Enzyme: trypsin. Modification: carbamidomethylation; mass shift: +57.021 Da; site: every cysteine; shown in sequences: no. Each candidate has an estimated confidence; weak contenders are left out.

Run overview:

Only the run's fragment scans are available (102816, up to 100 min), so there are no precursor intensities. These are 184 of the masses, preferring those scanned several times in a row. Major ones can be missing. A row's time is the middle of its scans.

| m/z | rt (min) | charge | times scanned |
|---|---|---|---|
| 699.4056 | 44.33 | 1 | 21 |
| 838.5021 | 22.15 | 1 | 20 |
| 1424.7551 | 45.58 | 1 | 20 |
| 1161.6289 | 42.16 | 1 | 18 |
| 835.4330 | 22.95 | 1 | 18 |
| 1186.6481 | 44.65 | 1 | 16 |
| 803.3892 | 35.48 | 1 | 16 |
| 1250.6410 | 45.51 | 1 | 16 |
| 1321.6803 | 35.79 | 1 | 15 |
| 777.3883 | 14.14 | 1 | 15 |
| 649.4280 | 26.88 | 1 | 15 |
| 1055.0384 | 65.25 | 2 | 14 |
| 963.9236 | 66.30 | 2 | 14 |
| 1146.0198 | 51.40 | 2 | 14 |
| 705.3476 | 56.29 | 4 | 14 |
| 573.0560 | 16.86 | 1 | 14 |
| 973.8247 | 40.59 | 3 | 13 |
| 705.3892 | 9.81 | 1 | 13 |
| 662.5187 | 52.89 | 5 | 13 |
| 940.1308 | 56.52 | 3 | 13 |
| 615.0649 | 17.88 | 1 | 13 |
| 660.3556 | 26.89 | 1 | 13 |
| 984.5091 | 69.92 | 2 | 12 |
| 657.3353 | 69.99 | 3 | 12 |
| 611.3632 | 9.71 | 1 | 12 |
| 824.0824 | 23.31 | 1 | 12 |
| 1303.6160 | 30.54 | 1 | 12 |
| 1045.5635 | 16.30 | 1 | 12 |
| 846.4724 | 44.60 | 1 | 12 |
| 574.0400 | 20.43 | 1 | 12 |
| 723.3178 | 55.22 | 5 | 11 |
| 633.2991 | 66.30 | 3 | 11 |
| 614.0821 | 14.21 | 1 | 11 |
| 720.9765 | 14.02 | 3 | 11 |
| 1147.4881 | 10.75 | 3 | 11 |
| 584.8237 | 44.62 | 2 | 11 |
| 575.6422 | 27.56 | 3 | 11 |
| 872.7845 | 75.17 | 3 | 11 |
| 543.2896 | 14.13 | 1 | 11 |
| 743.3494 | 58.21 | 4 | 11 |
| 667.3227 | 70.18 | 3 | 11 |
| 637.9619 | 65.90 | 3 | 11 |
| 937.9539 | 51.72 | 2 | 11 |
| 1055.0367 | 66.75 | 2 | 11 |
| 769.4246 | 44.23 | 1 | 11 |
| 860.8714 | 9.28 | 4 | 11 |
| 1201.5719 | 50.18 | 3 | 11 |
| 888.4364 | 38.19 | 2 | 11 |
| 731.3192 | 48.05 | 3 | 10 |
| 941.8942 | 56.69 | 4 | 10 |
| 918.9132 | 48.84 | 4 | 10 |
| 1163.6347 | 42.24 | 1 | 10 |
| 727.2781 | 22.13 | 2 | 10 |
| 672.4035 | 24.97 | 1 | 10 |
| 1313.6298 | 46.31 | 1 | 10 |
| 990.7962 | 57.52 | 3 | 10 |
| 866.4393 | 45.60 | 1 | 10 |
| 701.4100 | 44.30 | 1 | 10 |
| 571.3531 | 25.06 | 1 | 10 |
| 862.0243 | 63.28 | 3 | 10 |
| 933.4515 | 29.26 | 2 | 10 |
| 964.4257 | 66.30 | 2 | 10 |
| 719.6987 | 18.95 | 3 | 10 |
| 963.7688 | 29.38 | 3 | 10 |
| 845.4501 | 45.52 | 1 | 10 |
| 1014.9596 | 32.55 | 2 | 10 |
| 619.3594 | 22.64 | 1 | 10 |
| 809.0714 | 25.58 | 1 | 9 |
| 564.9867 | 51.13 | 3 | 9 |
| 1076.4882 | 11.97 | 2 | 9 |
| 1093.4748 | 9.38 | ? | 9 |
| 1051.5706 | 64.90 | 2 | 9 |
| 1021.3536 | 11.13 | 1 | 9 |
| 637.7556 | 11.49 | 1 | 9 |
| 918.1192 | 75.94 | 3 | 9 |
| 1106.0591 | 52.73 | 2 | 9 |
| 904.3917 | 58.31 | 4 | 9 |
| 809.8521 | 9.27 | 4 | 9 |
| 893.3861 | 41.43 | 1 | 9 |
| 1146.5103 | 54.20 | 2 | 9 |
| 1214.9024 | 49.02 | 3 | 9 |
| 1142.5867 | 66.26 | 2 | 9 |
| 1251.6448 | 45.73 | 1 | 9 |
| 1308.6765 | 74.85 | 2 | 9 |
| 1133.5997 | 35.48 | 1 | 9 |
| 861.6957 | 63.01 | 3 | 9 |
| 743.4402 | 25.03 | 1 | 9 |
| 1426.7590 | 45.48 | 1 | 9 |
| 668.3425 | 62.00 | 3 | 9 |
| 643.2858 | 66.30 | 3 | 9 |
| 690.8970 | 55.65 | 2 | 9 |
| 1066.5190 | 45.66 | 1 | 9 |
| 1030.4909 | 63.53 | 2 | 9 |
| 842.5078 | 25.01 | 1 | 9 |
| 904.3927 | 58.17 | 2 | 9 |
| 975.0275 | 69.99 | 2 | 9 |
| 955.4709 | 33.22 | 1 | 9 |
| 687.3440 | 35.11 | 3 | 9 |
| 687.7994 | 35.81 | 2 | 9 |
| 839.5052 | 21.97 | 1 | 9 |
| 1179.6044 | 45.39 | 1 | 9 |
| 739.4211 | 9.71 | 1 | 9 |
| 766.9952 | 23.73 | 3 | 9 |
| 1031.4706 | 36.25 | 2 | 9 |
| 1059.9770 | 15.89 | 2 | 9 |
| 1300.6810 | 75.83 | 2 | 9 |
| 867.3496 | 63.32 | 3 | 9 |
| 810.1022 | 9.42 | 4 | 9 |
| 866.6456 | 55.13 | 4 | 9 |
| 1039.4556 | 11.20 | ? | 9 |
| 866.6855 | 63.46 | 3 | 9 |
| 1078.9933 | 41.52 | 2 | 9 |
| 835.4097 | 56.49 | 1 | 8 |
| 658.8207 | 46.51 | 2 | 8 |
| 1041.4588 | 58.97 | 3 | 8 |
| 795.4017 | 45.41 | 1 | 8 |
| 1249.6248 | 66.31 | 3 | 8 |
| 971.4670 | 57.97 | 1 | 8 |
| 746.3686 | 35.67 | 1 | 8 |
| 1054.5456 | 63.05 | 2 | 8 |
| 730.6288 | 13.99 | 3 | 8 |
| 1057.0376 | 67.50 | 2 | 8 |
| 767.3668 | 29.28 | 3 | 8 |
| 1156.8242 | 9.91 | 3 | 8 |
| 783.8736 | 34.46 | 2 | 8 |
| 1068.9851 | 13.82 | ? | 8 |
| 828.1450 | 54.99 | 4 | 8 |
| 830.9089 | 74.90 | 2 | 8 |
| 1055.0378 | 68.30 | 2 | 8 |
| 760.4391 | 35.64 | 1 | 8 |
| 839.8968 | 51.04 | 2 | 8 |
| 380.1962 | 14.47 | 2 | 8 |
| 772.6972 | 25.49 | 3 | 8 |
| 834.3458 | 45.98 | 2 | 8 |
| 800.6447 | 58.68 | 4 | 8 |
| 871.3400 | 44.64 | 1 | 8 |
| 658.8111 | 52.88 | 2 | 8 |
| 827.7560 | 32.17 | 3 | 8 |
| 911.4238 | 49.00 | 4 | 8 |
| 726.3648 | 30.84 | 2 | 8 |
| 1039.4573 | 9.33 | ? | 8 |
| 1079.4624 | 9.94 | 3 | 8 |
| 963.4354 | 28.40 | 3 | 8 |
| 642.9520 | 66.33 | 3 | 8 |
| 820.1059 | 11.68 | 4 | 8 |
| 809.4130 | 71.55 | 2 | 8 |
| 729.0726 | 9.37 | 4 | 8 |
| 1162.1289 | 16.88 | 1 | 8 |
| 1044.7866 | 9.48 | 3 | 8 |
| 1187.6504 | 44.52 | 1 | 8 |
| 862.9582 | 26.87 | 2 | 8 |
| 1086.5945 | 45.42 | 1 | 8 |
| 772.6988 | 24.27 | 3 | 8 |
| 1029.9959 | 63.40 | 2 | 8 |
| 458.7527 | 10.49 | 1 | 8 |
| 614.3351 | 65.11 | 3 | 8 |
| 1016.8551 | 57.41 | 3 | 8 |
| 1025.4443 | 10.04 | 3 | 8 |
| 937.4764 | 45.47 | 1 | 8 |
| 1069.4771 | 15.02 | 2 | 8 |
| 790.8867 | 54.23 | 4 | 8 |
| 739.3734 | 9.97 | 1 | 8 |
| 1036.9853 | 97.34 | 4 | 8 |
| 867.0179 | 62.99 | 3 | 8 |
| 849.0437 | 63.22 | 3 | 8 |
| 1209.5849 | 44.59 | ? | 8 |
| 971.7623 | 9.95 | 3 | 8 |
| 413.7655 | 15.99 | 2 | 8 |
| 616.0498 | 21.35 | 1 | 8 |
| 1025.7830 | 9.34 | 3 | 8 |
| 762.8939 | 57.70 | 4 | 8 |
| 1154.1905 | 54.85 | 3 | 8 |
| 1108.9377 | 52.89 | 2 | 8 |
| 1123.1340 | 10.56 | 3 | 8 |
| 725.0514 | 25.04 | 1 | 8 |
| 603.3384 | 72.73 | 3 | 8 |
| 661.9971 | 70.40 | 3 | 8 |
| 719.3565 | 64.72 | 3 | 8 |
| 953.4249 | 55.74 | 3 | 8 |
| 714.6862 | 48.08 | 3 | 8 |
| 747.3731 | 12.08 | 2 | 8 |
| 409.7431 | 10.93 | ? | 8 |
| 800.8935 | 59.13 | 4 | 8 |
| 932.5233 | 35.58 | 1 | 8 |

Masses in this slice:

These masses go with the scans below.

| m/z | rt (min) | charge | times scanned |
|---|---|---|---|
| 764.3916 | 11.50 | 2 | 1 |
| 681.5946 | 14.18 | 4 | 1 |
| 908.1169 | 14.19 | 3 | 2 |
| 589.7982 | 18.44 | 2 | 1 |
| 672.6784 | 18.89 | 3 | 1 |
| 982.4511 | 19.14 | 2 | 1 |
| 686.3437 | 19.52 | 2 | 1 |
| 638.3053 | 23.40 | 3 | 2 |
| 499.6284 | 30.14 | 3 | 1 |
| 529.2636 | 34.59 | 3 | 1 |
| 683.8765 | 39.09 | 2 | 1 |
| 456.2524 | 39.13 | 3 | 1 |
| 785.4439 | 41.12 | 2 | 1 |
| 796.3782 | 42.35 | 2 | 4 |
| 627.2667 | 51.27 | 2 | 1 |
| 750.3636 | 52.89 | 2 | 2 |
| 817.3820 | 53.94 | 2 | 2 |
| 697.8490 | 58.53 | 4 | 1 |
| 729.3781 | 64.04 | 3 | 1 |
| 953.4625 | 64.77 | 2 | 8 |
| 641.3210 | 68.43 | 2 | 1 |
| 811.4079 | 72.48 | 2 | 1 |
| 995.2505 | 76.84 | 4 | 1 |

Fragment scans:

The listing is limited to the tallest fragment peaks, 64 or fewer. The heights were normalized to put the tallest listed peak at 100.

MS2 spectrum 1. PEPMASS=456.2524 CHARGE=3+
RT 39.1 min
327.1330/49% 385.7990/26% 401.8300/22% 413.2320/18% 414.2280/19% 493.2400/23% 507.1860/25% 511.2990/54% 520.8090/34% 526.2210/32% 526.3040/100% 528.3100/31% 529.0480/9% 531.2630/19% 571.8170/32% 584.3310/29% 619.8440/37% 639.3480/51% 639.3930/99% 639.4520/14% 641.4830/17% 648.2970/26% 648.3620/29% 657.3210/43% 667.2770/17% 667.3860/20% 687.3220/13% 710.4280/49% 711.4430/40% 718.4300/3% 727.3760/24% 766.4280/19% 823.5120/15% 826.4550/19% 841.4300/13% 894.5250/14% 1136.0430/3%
Plausible peptides:
1. AGAAGESLAILTHR (0.99)
Fragment matches:
* 413.2320 = y3+
* 511.2990 = y9-H2O++
* 526.2210 = b7-H2O+
* 526.3040 = y4+
* 584.3310 = y11++
* 619.8440 = y12++
* 639.3480 = y13-H2O++
* 639.3930 = y5+
* 648.3620 = y13++
* 657.3210 = b8+
* 710.4280 = y6+
* 823.5120 = y7+
* 841.4300 = b10+

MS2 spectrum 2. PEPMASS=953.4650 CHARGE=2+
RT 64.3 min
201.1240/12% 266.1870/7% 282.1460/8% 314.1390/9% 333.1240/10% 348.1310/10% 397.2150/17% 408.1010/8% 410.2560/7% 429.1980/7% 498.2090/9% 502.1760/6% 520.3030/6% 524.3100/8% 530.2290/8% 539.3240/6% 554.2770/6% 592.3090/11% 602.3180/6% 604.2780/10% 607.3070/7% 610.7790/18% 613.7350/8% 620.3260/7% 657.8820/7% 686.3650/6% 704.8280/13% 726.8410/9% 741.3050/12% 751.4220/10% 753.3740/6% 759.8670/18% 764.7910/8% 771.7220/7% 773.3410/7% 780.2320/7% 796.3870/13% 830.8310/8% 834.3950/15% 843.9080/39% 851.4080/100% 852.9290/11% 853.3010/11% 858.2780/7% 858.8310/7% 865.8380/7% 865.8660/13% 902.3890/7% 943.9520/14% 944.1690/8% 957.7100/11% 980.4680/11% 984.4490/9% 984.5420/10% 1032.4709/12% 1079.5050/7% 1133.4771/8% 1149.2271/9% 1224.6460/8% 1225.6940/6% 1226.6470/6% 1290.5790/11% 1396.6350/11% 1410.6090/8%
Plausible peptides: no confident match

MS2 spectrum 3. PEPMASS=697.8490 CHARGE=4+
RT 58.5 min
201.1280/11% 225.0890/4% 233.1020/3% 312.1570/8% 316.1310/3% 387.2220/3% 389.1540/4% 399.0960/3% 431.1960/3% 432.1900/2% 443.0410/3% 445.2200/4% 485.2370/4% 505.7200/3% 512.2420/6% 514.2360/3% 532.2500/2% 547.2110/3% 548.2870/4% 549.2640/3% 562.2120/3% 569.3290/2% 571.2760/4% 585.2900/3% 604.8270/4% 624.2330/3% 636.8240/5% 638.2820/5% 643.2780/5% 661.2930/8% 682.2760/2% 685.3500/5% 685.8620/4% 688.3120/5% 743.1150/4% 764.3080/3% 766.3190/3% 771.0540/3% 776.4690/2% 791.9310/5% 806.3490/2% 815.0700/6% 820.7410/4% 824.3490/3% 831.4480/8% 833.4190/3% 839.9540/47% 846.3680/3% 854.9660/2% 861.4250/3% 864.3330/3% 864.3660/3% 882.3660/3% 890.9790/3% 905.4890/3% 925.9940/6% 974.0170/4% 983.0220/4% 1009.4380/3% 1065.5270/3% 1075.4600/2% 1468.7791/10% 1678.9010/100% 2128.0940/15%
Plausible peptides:
1. EVTMAEYNATPLVYLQSPDRHPTR (0.90)
Fragment matches:
* 312.1570 = b3-H2O+
* 514.2360 = b5-H2O+
* 532.2500 = b5+
* 643.2780 = b6-H2O+
* 661.2930 = b6+
* 685.3500 = y11++
* 806.3490 = b7-H2O+
* 824.3490 = b7+
* 831.4480 = y14-NH3++
* 839.9540 = y14++
* 861.4250 = y7-NH3+
* 925.9940 = y16++
* 974.0170 = y17-H2O++
* 983.0220 = y17++
* 1009.4380 = b9+
* 1468.7791 = y12+
* 1678.9010 = y14+
* 2128.0940 = y18+

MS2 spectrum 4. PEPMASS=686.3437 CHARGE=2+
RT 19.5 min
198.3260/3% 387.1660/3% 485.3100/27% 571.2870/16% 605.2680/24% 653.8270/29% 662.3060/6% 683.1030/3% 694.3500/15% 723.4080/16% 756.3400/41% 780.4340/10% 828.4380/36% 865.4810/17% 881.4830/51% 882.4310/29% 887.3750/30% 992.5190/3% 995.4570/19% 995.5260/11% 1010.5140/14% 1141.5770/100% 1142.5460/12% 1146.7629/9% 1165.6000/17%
Plausible peptides:
1. MVMETGTHPGALK (0.99)
Fragment matches:
* 485.3100 = y5+
* 571.2870 = y11++
* 723.4080 = y7+
* 780.4340 = y8+
* 881.4830 = y9+
* 887.3750 = b8+
* 992.5190 = y10-H2O+
* 1010.5140 = y10+
* 1141.5770 = y11+

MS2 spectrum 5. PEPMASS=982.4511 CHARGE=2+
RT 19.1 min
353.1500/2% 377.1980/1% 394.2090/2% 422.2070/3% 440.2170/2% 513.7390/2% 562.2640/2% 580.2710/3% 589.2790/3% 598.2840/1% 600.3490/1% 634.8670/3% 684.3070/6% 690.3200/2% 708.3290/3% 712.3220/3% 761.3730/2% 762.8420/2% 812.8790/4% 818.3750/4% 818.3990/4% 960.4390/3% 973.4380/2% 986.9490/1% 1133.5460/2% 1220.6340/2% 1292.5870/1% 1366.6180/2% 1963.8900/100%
Plausible peptides:
1. (pyro)-QQTVGTPDQHAGATPDMAR (0.90)
Fragment matches:
* 377.1980 = y3+
* 422.2070 = b4-H2O+
* 440.2170 = b4+
* 513.7390 = y10++
* 580.2710 = b6-H2O+
* 589.2790 = y5+
* 598.2840 = b6+
* 690.3200 = y6+
* 761.3730 = y7+
* 762.8420 = y15++
* 818.3750 = y8+
* 973.4380 = p-H2O++
* 1366.6180 = y13+
* 1963.8900 = p+

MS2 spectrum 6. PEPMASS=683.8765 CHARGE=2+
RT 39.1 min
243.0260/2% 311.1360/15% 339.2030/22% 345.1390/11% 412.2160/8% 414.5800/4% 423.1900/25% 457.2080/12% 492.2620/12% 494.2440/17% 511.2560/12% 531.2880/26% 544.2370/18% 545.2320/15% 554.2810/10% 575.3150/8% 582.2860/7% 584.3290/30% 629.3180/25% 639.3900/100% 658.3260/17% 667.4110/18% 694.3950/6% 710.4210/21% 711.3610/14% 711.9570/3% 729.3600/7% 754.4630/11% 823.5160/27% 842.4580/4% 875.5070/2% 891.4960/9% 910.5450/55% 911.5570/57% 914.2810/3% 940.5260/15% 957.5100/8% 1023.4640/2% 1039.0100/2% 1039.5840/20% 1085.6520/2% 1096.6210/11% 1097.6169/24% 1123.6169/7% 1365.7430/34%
Same neutral mass as scan 1, in a different charge state and at about the same time. The peaks in common include that scan's y5+, y6+, y7+ and y11++.
Plausible peptides:
1. AGAAGESLAILTHR (0.99)
Fragment matches:
* 345.1390 = internal AGES
* 457.2080 = b6+
* 544.2370 = b7+
* 575.3150 = y11-H2O++
* 584.3290 = y11++
* 639.3900 = y5+
* 710.4210 = y6+
* 823.5160 = y7+
* 910.5450 = y8+
* 1039.5840 = y9+
* 1096.6210 = y10+

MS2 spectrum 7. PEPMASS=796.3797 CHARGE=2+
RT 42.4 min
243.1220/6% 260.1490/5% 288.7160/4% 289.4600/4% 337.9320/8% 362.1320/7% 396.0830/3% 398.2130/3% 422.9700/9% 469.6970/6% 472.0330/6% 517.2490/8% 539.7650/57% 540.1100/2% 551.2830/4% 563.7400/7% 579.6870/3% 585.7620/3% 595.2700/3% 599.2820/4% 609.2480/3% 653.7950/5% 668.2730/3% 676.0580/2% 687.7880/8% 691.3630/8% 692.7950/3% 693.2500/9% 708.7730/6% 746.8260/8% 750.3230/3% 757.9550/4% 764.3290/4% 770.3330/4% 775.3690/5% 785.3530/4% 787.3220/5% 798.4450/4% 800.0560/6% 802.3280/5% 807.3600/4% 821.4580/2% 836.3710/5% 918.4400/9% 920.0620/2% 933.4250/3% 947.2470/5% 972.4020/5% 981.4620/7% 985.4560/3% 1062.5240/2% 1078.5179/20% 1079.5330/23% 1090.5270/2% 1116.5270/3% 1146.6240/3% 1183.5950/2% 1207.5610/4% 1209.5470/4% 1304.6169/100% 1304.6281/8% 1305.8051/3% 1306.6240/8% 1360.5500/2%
Plausible peptides:
1. TWPEPPNYYEAPK (0.90)
Fragment matches:
* 539.7650 = y9++
* 764.3290 = internal PPNYYE
* 981.4620 = y8+
* 1078.5179 = y9+
* 1207.5610 = y10+
* 1304.6169 = y11+

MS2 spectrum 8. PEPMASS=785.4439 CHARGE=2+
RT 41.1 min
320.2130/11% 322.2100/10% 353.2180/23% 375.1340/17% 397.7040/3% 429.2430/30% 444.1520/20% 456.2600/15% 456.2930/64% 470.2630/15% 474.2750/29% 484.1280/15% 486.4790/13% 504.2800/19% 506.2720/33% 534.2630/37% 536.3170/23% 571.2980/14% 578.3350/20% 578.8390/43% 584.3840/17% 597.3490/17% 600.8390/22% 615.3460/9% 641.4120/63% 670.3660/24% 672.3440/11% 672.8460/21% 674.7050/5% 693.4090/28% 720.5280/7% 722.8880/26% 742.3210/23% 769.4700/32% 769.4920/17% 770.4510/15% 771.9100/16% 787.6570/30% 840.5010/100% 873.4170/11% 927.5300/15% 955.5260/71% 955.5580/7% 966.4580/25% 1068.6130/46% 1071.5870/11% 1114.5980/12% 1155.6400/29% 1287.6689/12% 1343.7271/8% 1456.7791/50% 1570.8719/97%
Plausible peptides:
1. IIGMSIDAQGKPALR (0.99)
Fragment matches:
* 456.2930 = y4+
* 578.3350 = y11++
* 584.3840 = y5+
* 597.3490 = b6-H2O+
* 615.3460 = b6+
* 641.4120 = y6+
* 769.4700 = y7+
* 840.5010 = y8+
* 955.5260 = y9+
* 1068.6130 = y10+
* 1114.5980 = b11+
* 1155.6400 = y11+
* 1343.7271 = y13+
* 1456.7791 = y14+

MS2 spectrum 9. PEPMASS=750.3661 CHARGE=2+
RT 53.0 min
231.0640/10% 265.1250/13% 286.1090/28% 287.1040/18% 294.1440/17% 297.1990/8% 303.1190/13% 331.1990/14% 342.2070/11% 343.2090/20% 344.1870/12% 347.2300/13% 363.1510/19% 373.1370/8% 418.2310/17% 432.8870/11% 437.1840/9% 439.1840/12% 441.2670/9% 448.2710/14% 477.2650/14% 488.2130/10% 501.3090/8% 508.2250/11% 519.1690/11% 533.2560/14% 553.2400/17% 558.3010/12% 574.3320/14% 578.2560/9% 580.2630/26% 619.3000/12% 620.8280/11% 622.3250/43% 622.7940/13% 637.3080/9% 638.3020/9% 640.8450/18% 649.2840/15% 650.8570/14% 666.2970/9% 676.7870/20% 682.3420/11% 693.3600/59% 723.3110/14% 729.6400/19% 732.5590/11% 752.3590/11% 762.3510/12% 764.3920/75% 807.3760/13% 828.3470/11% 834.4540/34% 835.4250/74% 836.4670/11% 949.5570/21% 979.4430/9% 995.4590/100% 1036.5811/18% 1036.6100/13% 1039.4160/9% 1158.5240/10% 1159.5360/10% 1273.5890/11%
Plausible peptides:
1. LDLYCAAAGFSPSK (0.99)
Fragment matches:
* 331.1990 = y3+
* 342.2070 = b3+
* 418.2310 = y4+
* 437.1840 = internal LYC
* 508.2250 = internal LYCA
* 622.3250 = y6+
* 693.3600 = y7+
* 764.3920 = y8+
* 807.3760 = b7+
* 835.4250 = y9+
* 995.4590 = y10+
* 1158.5240 = y11+
* 1159.5360 = y11+ iso1

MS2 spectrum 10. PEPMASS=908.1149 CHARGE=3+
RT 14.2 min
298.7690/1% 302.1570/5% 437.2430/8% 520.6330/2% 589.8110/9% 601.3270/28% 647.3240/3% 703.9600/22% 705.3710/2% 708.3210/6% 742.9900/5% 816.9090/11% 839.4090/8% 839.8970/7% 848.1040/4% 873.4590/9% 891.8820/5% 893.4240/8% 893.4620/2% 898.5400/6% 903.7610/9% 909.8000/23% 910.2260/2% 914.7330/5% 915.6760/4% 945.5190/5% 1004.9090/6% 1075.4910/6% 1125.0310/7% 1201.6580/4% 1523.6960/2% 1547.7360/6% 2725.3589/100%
Plausible peptides:
1. APGGGQRPTAAAAAN(deam)GGN(deam)GVTAPAPHPAQR (0.55)
Fragment matches:
* 437.2430 = y8++
* 601.3270 = y12++
* 705.3710 = y6+
* 839.4090 = b20++
* 873.4590 = y8+
* 893.4620 = b10+
* 1201.6580 = y12+

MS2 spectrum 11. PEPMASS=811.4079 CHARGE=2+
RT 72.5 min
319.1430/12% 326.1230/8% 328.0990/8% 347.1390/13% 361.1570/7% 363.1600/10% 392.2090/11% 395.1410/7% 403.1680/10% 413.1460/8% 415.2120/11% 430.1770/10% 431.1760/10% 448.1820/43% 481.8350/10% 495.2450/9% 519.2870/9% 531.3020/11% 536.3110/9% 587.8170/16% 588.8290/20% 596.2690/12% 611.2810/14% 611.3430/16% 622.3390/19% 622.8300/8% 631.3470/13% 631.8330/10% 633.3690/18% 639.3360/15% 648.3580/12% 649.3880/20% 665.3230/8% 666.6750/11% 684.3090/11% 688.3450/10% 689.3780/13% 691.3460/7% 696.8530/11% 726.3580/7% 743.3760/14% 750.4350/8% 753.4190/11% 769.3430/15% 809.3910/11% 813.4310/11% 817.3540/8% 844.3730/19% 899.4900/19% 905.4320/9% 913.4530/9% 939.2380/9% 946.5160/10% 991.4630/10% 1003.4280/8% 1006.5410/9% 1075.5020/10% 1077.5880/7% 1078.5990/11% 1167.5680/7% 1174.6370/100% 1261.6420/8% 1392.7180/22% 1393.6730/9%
Plausible peptides:
1. TQMSPADLELLFEK (0.99)
Fragment matches:
* 347.1390 = internal QMS
* 361.1570 = b3+
* 430.1770 = b4-H2O+
* 448.1820 = b4+
* 519.2870 = y4-NH3+
* 536.3110 = y4+
* 587.8170 = y10++
* 622.3390 = y11-H2O++
* 622.8300 = y11-NH3++
* 631.3470 = y11++
* 639.3360 = internal PADLEL
* 649.3880 = y5+
* 688.3450 = y12-NH3++
* 696.8530 = y12++
* 844.3730 = b8+
* 1006.5410 = y8+
* 1077.5880 = y9+
* 1174.6370 = y10+
* 1392.7180 = y12+

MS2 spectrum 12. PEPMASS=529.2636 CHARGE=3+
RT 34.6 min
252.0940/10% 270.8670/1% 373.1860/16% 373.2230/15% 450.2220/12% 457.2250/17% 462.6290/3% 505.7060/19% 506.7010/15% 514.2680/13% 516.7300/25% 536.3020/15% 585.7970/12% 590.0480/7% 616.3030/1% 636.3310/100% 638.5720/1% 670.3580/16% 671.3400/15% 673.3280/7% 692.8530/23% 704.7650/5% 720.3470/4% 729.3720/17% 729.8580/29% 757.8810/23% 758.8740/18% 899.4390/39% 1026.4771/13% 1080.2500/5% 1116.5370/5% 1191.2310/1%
Plausible peptides:
1. AGGEPFKPEAWRPGS (0.90)
Fragment matches:
* 373.2230 = internal PFK
* 450.2220 = y8++
* 457.2250 = b9++
* 514.2680 = y9++
* 636.3310 = y11++
* 670.3580 = internal PFKPEA
* 729.3720 = y13++
* 757.8810 = y14++
* 899.4390 = y8+

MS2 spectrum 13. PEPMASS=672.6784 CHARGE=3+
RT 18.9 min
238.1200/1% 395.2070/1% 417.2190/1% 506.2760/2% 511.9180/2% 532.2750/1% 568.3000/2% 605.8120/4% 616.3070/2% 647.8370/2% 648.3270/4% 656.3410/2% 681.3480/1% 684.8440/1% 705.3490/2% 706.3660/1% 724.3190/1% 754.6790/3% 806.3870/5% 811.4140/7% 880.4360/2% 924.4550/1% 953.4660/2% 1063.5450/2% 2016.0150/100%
Plausible peptides:
1. VASHPGVDKTAFTGSTEVGR (0.90)
Fragment matches:
* 395.2070 = b4+
* 532.2750 = b11++
* 605.8120 = b12++
* 648.3270 = y6+
* 656.3410 = b13++
* 684.8440 = b14++
* 705.3490 = y7+
* 806.3870 = y8+
* 811.4140 = y16++
* 953.4660 = y9+
* 1063.5450 = b11+
* 2016.0150 = p+

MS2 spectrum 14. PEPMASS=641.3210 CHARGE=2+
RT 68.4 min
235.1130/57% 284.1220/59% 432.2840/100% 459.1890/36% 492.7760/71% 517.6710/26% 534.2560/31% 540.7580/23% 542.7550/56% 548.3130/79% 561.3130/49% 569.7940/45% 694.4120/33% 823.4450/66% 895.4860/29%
Plausible peptides:
1. (pyro)-QFEAEVYALTK (0.90)
Fragment matches:
* 432.2840 = y4+
* 459.1890 = b4+
* 694.4120 = y6+
* 823.4450 = y7+

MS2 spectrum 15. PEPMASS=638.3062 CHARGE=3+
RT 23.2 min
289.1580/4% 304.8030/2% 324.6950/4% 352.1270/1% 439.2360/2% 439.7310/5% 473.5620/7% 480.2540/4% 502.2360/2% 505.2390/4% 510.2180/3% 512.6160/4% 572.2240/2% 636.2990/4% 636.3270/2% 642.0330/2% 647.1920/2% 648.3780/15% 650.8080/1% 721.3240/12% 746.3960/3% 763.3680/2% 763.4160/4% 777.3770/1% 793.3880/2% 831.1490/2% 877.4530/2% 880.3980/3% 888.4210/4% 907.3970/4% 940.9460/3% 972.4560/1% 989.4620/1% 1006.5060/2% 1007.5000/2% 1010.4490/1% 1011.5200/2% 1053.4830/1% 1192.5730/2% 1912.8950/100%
Plausible peptides:
1. QRYASDWENDPTFKR (0.90)
Fragment matches:
* 324.6950 = y5++
* 439.2360 = y7++
* 502.2360 = b4-NH3+
* 510.2180 = b8-NH3++
* 648.3780 = y5+
* 721.3240 = b6+
* 746.3960 = y6-NH3+
* 763.4160 = y6+
* 877.4530 = y7+
* 907.3970 = b7+
* 989.4620 = y8-NH3+
* 1006.5060 = y8+
* 1192.5730 = y9+
* 1912.8950 = p+

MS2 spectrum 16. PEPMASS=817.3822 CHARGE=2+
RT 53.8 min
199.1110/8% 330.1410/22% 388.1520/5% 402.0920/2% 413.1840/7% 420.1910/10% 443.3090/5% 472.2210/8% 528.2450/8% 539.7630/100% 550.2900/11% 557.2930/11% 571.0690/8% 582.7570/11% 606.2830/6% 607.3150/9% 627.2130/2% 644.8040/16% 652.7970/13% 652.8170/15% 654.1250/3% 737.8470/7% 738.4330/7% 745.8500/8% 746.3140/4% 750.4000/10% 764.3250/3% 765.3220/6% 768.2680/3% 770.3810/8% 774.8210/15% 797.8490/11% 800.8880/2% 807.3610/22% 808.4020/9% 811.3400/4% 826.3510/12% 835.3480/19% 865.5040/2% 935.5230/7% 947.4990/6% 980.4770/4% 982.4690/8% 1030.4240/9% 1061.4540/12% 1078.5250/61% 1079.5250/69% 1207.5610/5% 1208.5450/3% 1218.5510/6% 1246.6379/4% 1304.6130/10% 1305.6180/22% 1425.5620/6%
Against scan 7, this peptide measures about 42.01 Da heavier. Shared peaks include that scan's y9+, y9++, y10+ and y11+.
Plausible peptides:
1. (ac)-TWPEPPNYYEAPK (0.99)
Fragment matches:
* 330.1410 = b2+
* 413.1840 = internal WPE
* 472.2210 = internal PPNY
* 539.7630 = y9++
* 607.3150 = y5+
* 652.8170 = y11++
* 745.8500 = y12++
* 764.3250 = internal PPNYYE
* 770.3810 = y6+
* 1078.5250 = y9+
* 1079.5250 = y9+ iso1
* 1207.5610 = y10+
* 1304.6130 = y11+

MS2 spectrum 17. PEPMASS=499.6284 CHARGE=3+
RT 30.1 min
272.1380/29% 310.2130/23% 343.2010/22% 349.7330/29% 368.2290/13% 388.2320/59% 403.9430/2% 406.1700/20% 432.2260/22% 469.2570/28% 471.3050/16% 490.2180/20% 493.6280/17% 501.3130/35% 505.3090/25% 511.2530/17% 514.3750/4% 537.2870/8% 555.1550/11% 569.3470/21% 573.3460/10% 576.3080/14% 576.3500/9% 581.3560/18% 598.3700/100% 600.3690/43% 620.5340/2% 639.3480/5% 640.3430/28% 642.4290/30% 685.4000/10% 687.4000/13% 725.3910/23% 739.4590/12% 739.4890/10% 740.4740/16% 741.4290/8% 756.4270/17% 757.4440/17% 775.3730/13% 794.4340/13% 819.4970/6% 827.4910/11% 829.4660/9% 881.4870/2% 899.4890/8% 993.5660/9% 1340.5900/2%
Plausible peptides:
1. FLKPSPAASPIVNR (0.90)
Fragment matches:
* 272.1380 = y2-NH3+
* 310.2130 = internal PIV
* 343.2010 = y6++
* 388.2320 = y3+
* 493.6280 = p-H2O+++
* 501.3130 = y4+
* 511.2530 = internal PSPAAS
* 573.3460 = b5+
* 598.3700 = y5+
* 685.4000 = y6+
* 741.4290 = b7+
* 756.4270 = y7+
* 881.4870 = b9-H2O+
* 899.4890 = b9+
* 993.5660 = y10-H2O+

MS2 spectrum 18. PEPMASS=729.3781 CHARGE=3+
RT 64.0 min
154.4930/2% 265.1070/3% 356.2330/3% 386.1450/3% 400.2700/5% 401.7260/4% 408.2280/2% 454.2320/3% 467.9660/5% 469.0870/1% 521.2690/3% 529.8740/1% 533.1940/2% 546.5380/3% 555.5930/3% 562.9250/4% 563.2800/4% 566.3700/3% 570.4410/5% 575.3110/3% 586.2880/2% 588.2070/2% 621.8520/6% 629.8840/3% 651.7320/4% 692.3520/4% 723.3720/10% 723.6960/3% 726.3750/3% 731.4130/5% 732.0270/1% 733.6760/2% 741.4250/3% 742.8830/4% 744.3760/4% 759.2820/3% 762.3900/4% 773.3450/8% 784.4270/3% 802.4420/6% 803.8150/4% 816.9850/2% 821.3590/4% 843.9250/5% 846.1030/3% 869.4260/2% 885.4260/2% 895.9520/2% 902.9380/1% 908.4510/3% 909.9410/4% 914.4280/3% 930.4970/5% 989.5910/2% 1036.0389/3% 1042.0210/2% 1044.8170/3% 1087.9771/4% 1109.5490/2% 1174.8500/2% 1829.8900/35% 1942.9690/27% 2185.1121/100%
Plausible peptides:
1. NKLNDLEDALQ(deam)QAKEDLAR isolated at M+1 (0.50)
2. N(deam)KLNDLEDALQQAKEDLAR isolated at M+1 (0.35)
Fragment matches (top candidate):
* 356.2330 = b3+
* 401.7260 = y7++
* 521.2690 = y9-H2O++
* 586.2880 = y5-NH3+
* 692.3520 = b12++
* 723.3720 = p-NH3+++
* 731.4130 = y6+
* 744.3760 = y13++
* 784.4270 = y7-H2O+
* 802.4420 = y7+
* 930.4970 = y8+
* 1036.0389 = y18++
* 1109.5490 = b10-NH3+
* 1829.8900 = y16+
* 1942.9690 = y17+
* 2185.1121 = p+

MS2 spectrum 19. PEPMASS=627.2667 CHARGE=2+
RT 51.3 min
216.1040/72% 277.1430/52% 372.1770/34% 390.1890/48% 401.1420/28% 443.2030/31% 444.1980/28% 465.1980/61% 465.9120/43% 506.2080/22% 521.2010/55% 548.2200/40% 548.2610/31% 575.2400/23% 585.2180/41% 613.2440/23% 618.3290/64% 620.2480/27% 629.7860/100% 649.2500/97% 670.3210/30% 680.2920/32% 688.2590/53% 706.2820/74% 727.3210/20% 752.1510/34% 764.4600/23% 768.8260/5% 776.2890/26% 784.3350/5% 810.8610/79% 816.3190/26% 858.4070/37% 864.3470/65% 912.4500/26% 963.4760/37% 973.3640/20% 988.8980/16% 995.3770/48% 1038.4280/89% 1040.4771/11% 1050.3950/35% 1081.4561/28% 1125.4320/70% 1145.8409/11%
Plausible peptides:
1. SQPMMMSAEEL (0.99)
Fragment matches:
* 216.1040 = b2+
* 372.1770 = y3-H2O+
* 390.1890 = y3+
* 444.1980 = b4+
* 548.2610 = y5+
* 575.2400 = b5+
* 688.2590 = b6-H2O+
* 706.2820 = b6+
* 776.2890 = b7-NH3+
* 864.3470 = b8+
* 1038.4280 = y9+

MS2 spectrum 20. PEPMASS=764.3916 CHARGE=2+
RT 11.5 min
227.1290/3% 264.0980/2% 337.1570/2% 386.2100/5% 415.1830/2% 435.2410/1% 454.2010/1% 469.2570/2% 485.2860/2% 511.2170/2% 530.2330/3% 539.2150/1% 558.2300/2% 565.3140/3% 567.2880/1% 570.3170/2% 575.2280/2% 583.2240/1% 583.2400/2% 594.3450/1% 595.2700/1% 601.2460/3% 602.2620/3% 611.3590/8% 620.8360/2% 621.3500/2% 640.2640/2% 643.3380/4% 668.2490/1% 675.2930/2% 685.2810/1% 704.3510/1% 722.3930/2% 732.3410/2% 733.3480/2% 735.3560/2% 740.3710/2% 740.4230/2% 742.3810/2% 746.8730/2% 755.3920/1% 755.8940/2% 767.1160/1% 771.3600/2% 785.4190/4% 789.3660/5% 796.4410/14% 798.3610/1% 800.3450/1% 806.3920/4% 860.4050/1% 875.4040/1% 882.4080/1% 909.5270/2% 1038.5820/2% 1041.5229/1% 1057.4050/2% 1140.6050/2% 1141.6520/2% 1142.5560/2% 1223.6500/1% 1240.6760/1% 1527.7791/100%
Plausible peptides:
1. TGETTELGQPKPGGR (0.99)
Fragment matches:
* 386.2100 = y4+
* 570.3170 = y11++
* 594.3450 = y6-NH3+
* 601.2460 = b6-H2O+
* 611.3590 = y6+
* 620.8360 = y12++
* 704.3510 = a7+
* 722.3930 = y7-NH3+
* 732.3410 = b7+
* 755.3920 = p-H2O++
* 755.8940 = p-H2O++ iso1
* 771.3600 = b8-H2O+
* 789.3660 = b8+
* 796.4410 = y8+
* 909.5270 = y9+
* 1038.5820 = y10+
* 1142.5560 = b11+
* 1223.6500 = y12-NH3+
* 1240.6760 = y12+
* 1527.7791 = p+

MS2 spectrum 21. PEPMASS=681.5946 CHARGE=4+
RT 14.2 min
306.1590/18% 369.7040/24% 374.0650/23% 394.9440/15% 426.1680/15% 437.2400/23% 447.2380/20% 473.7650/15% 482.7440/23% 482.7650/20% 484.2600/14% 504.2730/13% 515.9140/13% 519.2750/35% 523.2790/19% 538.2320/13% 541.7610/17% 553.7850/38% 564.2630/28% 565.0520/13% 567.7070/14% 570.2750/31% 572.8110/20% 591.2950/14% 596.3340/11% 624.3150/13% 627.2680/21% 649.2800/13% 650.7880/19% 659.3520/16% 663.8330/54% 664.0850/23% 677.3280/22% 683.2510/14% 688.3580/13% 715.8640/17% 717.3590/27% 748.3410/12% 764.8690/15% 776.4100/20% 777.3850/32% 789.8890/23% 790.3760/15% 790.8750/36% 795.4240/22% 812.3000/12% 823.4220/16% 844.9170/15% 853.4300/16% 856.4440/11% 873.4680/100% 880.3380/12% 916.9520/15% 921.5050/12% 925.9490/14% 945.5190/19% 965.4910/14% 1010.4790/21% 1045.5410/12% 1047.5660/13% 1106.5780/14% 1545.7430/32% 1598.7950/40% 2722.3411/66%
Plausible peptides:
1. APGGGQRPTAAAAANGGN(deam)GVTAPAPHPAQR isolated at M+2 (0.70)
2. APGGGQRPTAAAAAN(deam)GGNGVTAPAPHPAQR isolated at M+2 (0.15)
Fragment matches (top candidate):
* 437.2400 = y8++
* 447.2380 = b10++
* 482.7440 = b11++
* 523.2790 = y10++
* 553.7850 = b13++
* 572.8110 = y11++
* 591.2950 = y5-NH3+
* 624.3150 = b7+
* 688.3580 = y6-NH3+
* 715.8640 = y15++
* 776.4100 = y7+
* 856.4440 = y8-NH3+
* 873.4680 = y8+
* 1045.5410 = y10+
* 1106.5780 = b13+
* 1598.7950 = y17-NH3+

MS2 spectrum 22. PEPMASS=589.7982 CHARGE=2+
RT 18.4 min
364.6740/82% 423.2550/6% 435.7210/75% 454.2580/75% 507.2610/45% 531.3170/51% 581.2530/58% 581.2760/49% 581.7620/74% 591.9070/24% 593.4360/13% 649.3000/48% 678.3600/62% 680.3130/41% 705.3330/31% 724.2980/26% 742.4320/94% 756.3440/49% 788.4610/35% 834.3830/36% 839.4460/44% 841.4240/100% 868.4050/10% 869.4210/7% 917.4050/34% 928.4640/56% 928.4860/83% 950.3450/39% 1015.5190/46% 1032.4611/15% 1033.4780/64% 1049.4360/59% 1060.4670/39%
Plausible peptides:
1. YSADRYLYK (0.99)
Fragment matches:
* 423.2550 = y3+
* 581.2760 = p-NH3++
* 742.4320 = y5+
* 756.3440 = b6+
* 839.4460 = y6-H2O+
* 841.4240 = a7+
* 869.4210 = b7+
* 928.4860 = y7+
* 1015.5190 = y8+
* 1032.4611 = b8+

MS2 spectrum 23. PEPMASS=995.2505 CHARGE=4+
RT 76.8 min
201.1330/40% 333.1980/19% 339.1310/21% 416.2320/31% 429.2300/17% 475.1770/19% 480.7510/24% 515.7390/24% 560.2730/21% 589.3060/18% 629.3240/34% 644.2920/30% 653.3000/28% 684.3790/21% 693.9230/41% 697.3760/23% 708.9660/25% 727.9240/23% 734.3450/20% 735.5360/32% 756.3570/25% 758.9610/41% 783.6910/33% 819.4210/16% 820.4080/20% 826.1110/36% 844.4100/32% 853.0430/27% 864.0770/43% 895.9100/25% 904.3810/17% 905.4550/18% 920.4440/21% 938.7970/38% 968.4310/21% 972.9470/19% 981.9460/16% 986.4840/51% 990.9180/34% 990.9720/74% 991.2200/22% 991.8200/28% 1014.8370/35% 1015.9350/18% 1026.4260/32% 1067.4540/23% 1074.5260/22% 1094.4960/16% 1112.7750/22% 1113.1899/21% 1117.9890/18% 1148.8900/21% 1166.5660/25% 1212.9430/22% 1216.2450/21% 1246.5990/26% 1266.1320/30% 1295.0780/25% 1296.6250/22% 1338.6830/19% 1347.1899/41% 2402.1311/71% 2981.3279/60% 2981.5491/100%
Plausible peptides: none found

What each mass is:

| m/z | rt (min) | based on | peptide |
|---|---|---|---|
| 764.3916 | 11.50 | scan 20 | TGETTELGQPKPGGR |
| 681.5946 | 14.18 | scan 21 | APGGGQRPTAAAAANGGN(deam)GVTAPAPHPAQR isolated at M+2 (uncertain) |
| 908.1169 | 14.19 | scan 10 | APGGGQRPTAAAAAN(deam)GGN(deam)GVTAPAPHPAQR (uncertain) |
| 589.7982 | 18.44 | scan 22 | YSADRYLYK |
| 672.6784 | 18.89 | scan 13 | VASHPGVDKTAFTGSTEVGR |
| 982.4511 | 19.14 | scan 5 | (pyro)-QQTVGTPDQHAGATPDMAR |
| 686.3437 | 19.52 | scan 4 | MVMETGTHPGALK |
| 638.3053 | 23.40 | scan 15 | QRYASDWENDPTFKR |
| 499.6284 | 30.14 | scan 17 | FLKPSPAASPIVNR |
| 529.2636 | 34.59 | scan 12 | AGGEPFKPEAWRPGS |
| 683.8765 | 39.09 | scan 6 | AGAAGESLAILTHR |
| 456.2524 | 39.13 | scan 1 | AGAAGESLAILTHR |
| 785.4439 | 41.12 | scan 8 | IIGMSIDAQGKPALR |
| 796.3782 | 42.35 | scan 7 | TWPEPPNYYEAPK |
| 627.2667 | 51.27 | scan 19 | SQPMMMSAEEL |
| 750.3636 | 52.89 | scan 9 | LDLYCAAAGFSPSK |
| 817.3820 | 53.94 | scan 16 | (ac)-TWPEPPNYYEAPK |
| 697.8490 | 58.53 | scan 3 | EVTMAEYNATPLVYLQSPDRHPTR |
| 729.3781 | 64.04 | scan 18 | NKLNDLEDALQ(deam)QAKEDLAR isolated at M+1 (only a guess) |
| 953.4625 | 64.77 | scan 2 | unlabelled |
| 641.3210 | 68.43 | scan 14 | (pyro)-QFEAEVYALTK |
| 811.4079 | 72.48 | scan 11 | TQMSPADLELLFEK |
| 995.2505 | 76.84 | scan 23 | unlabelled |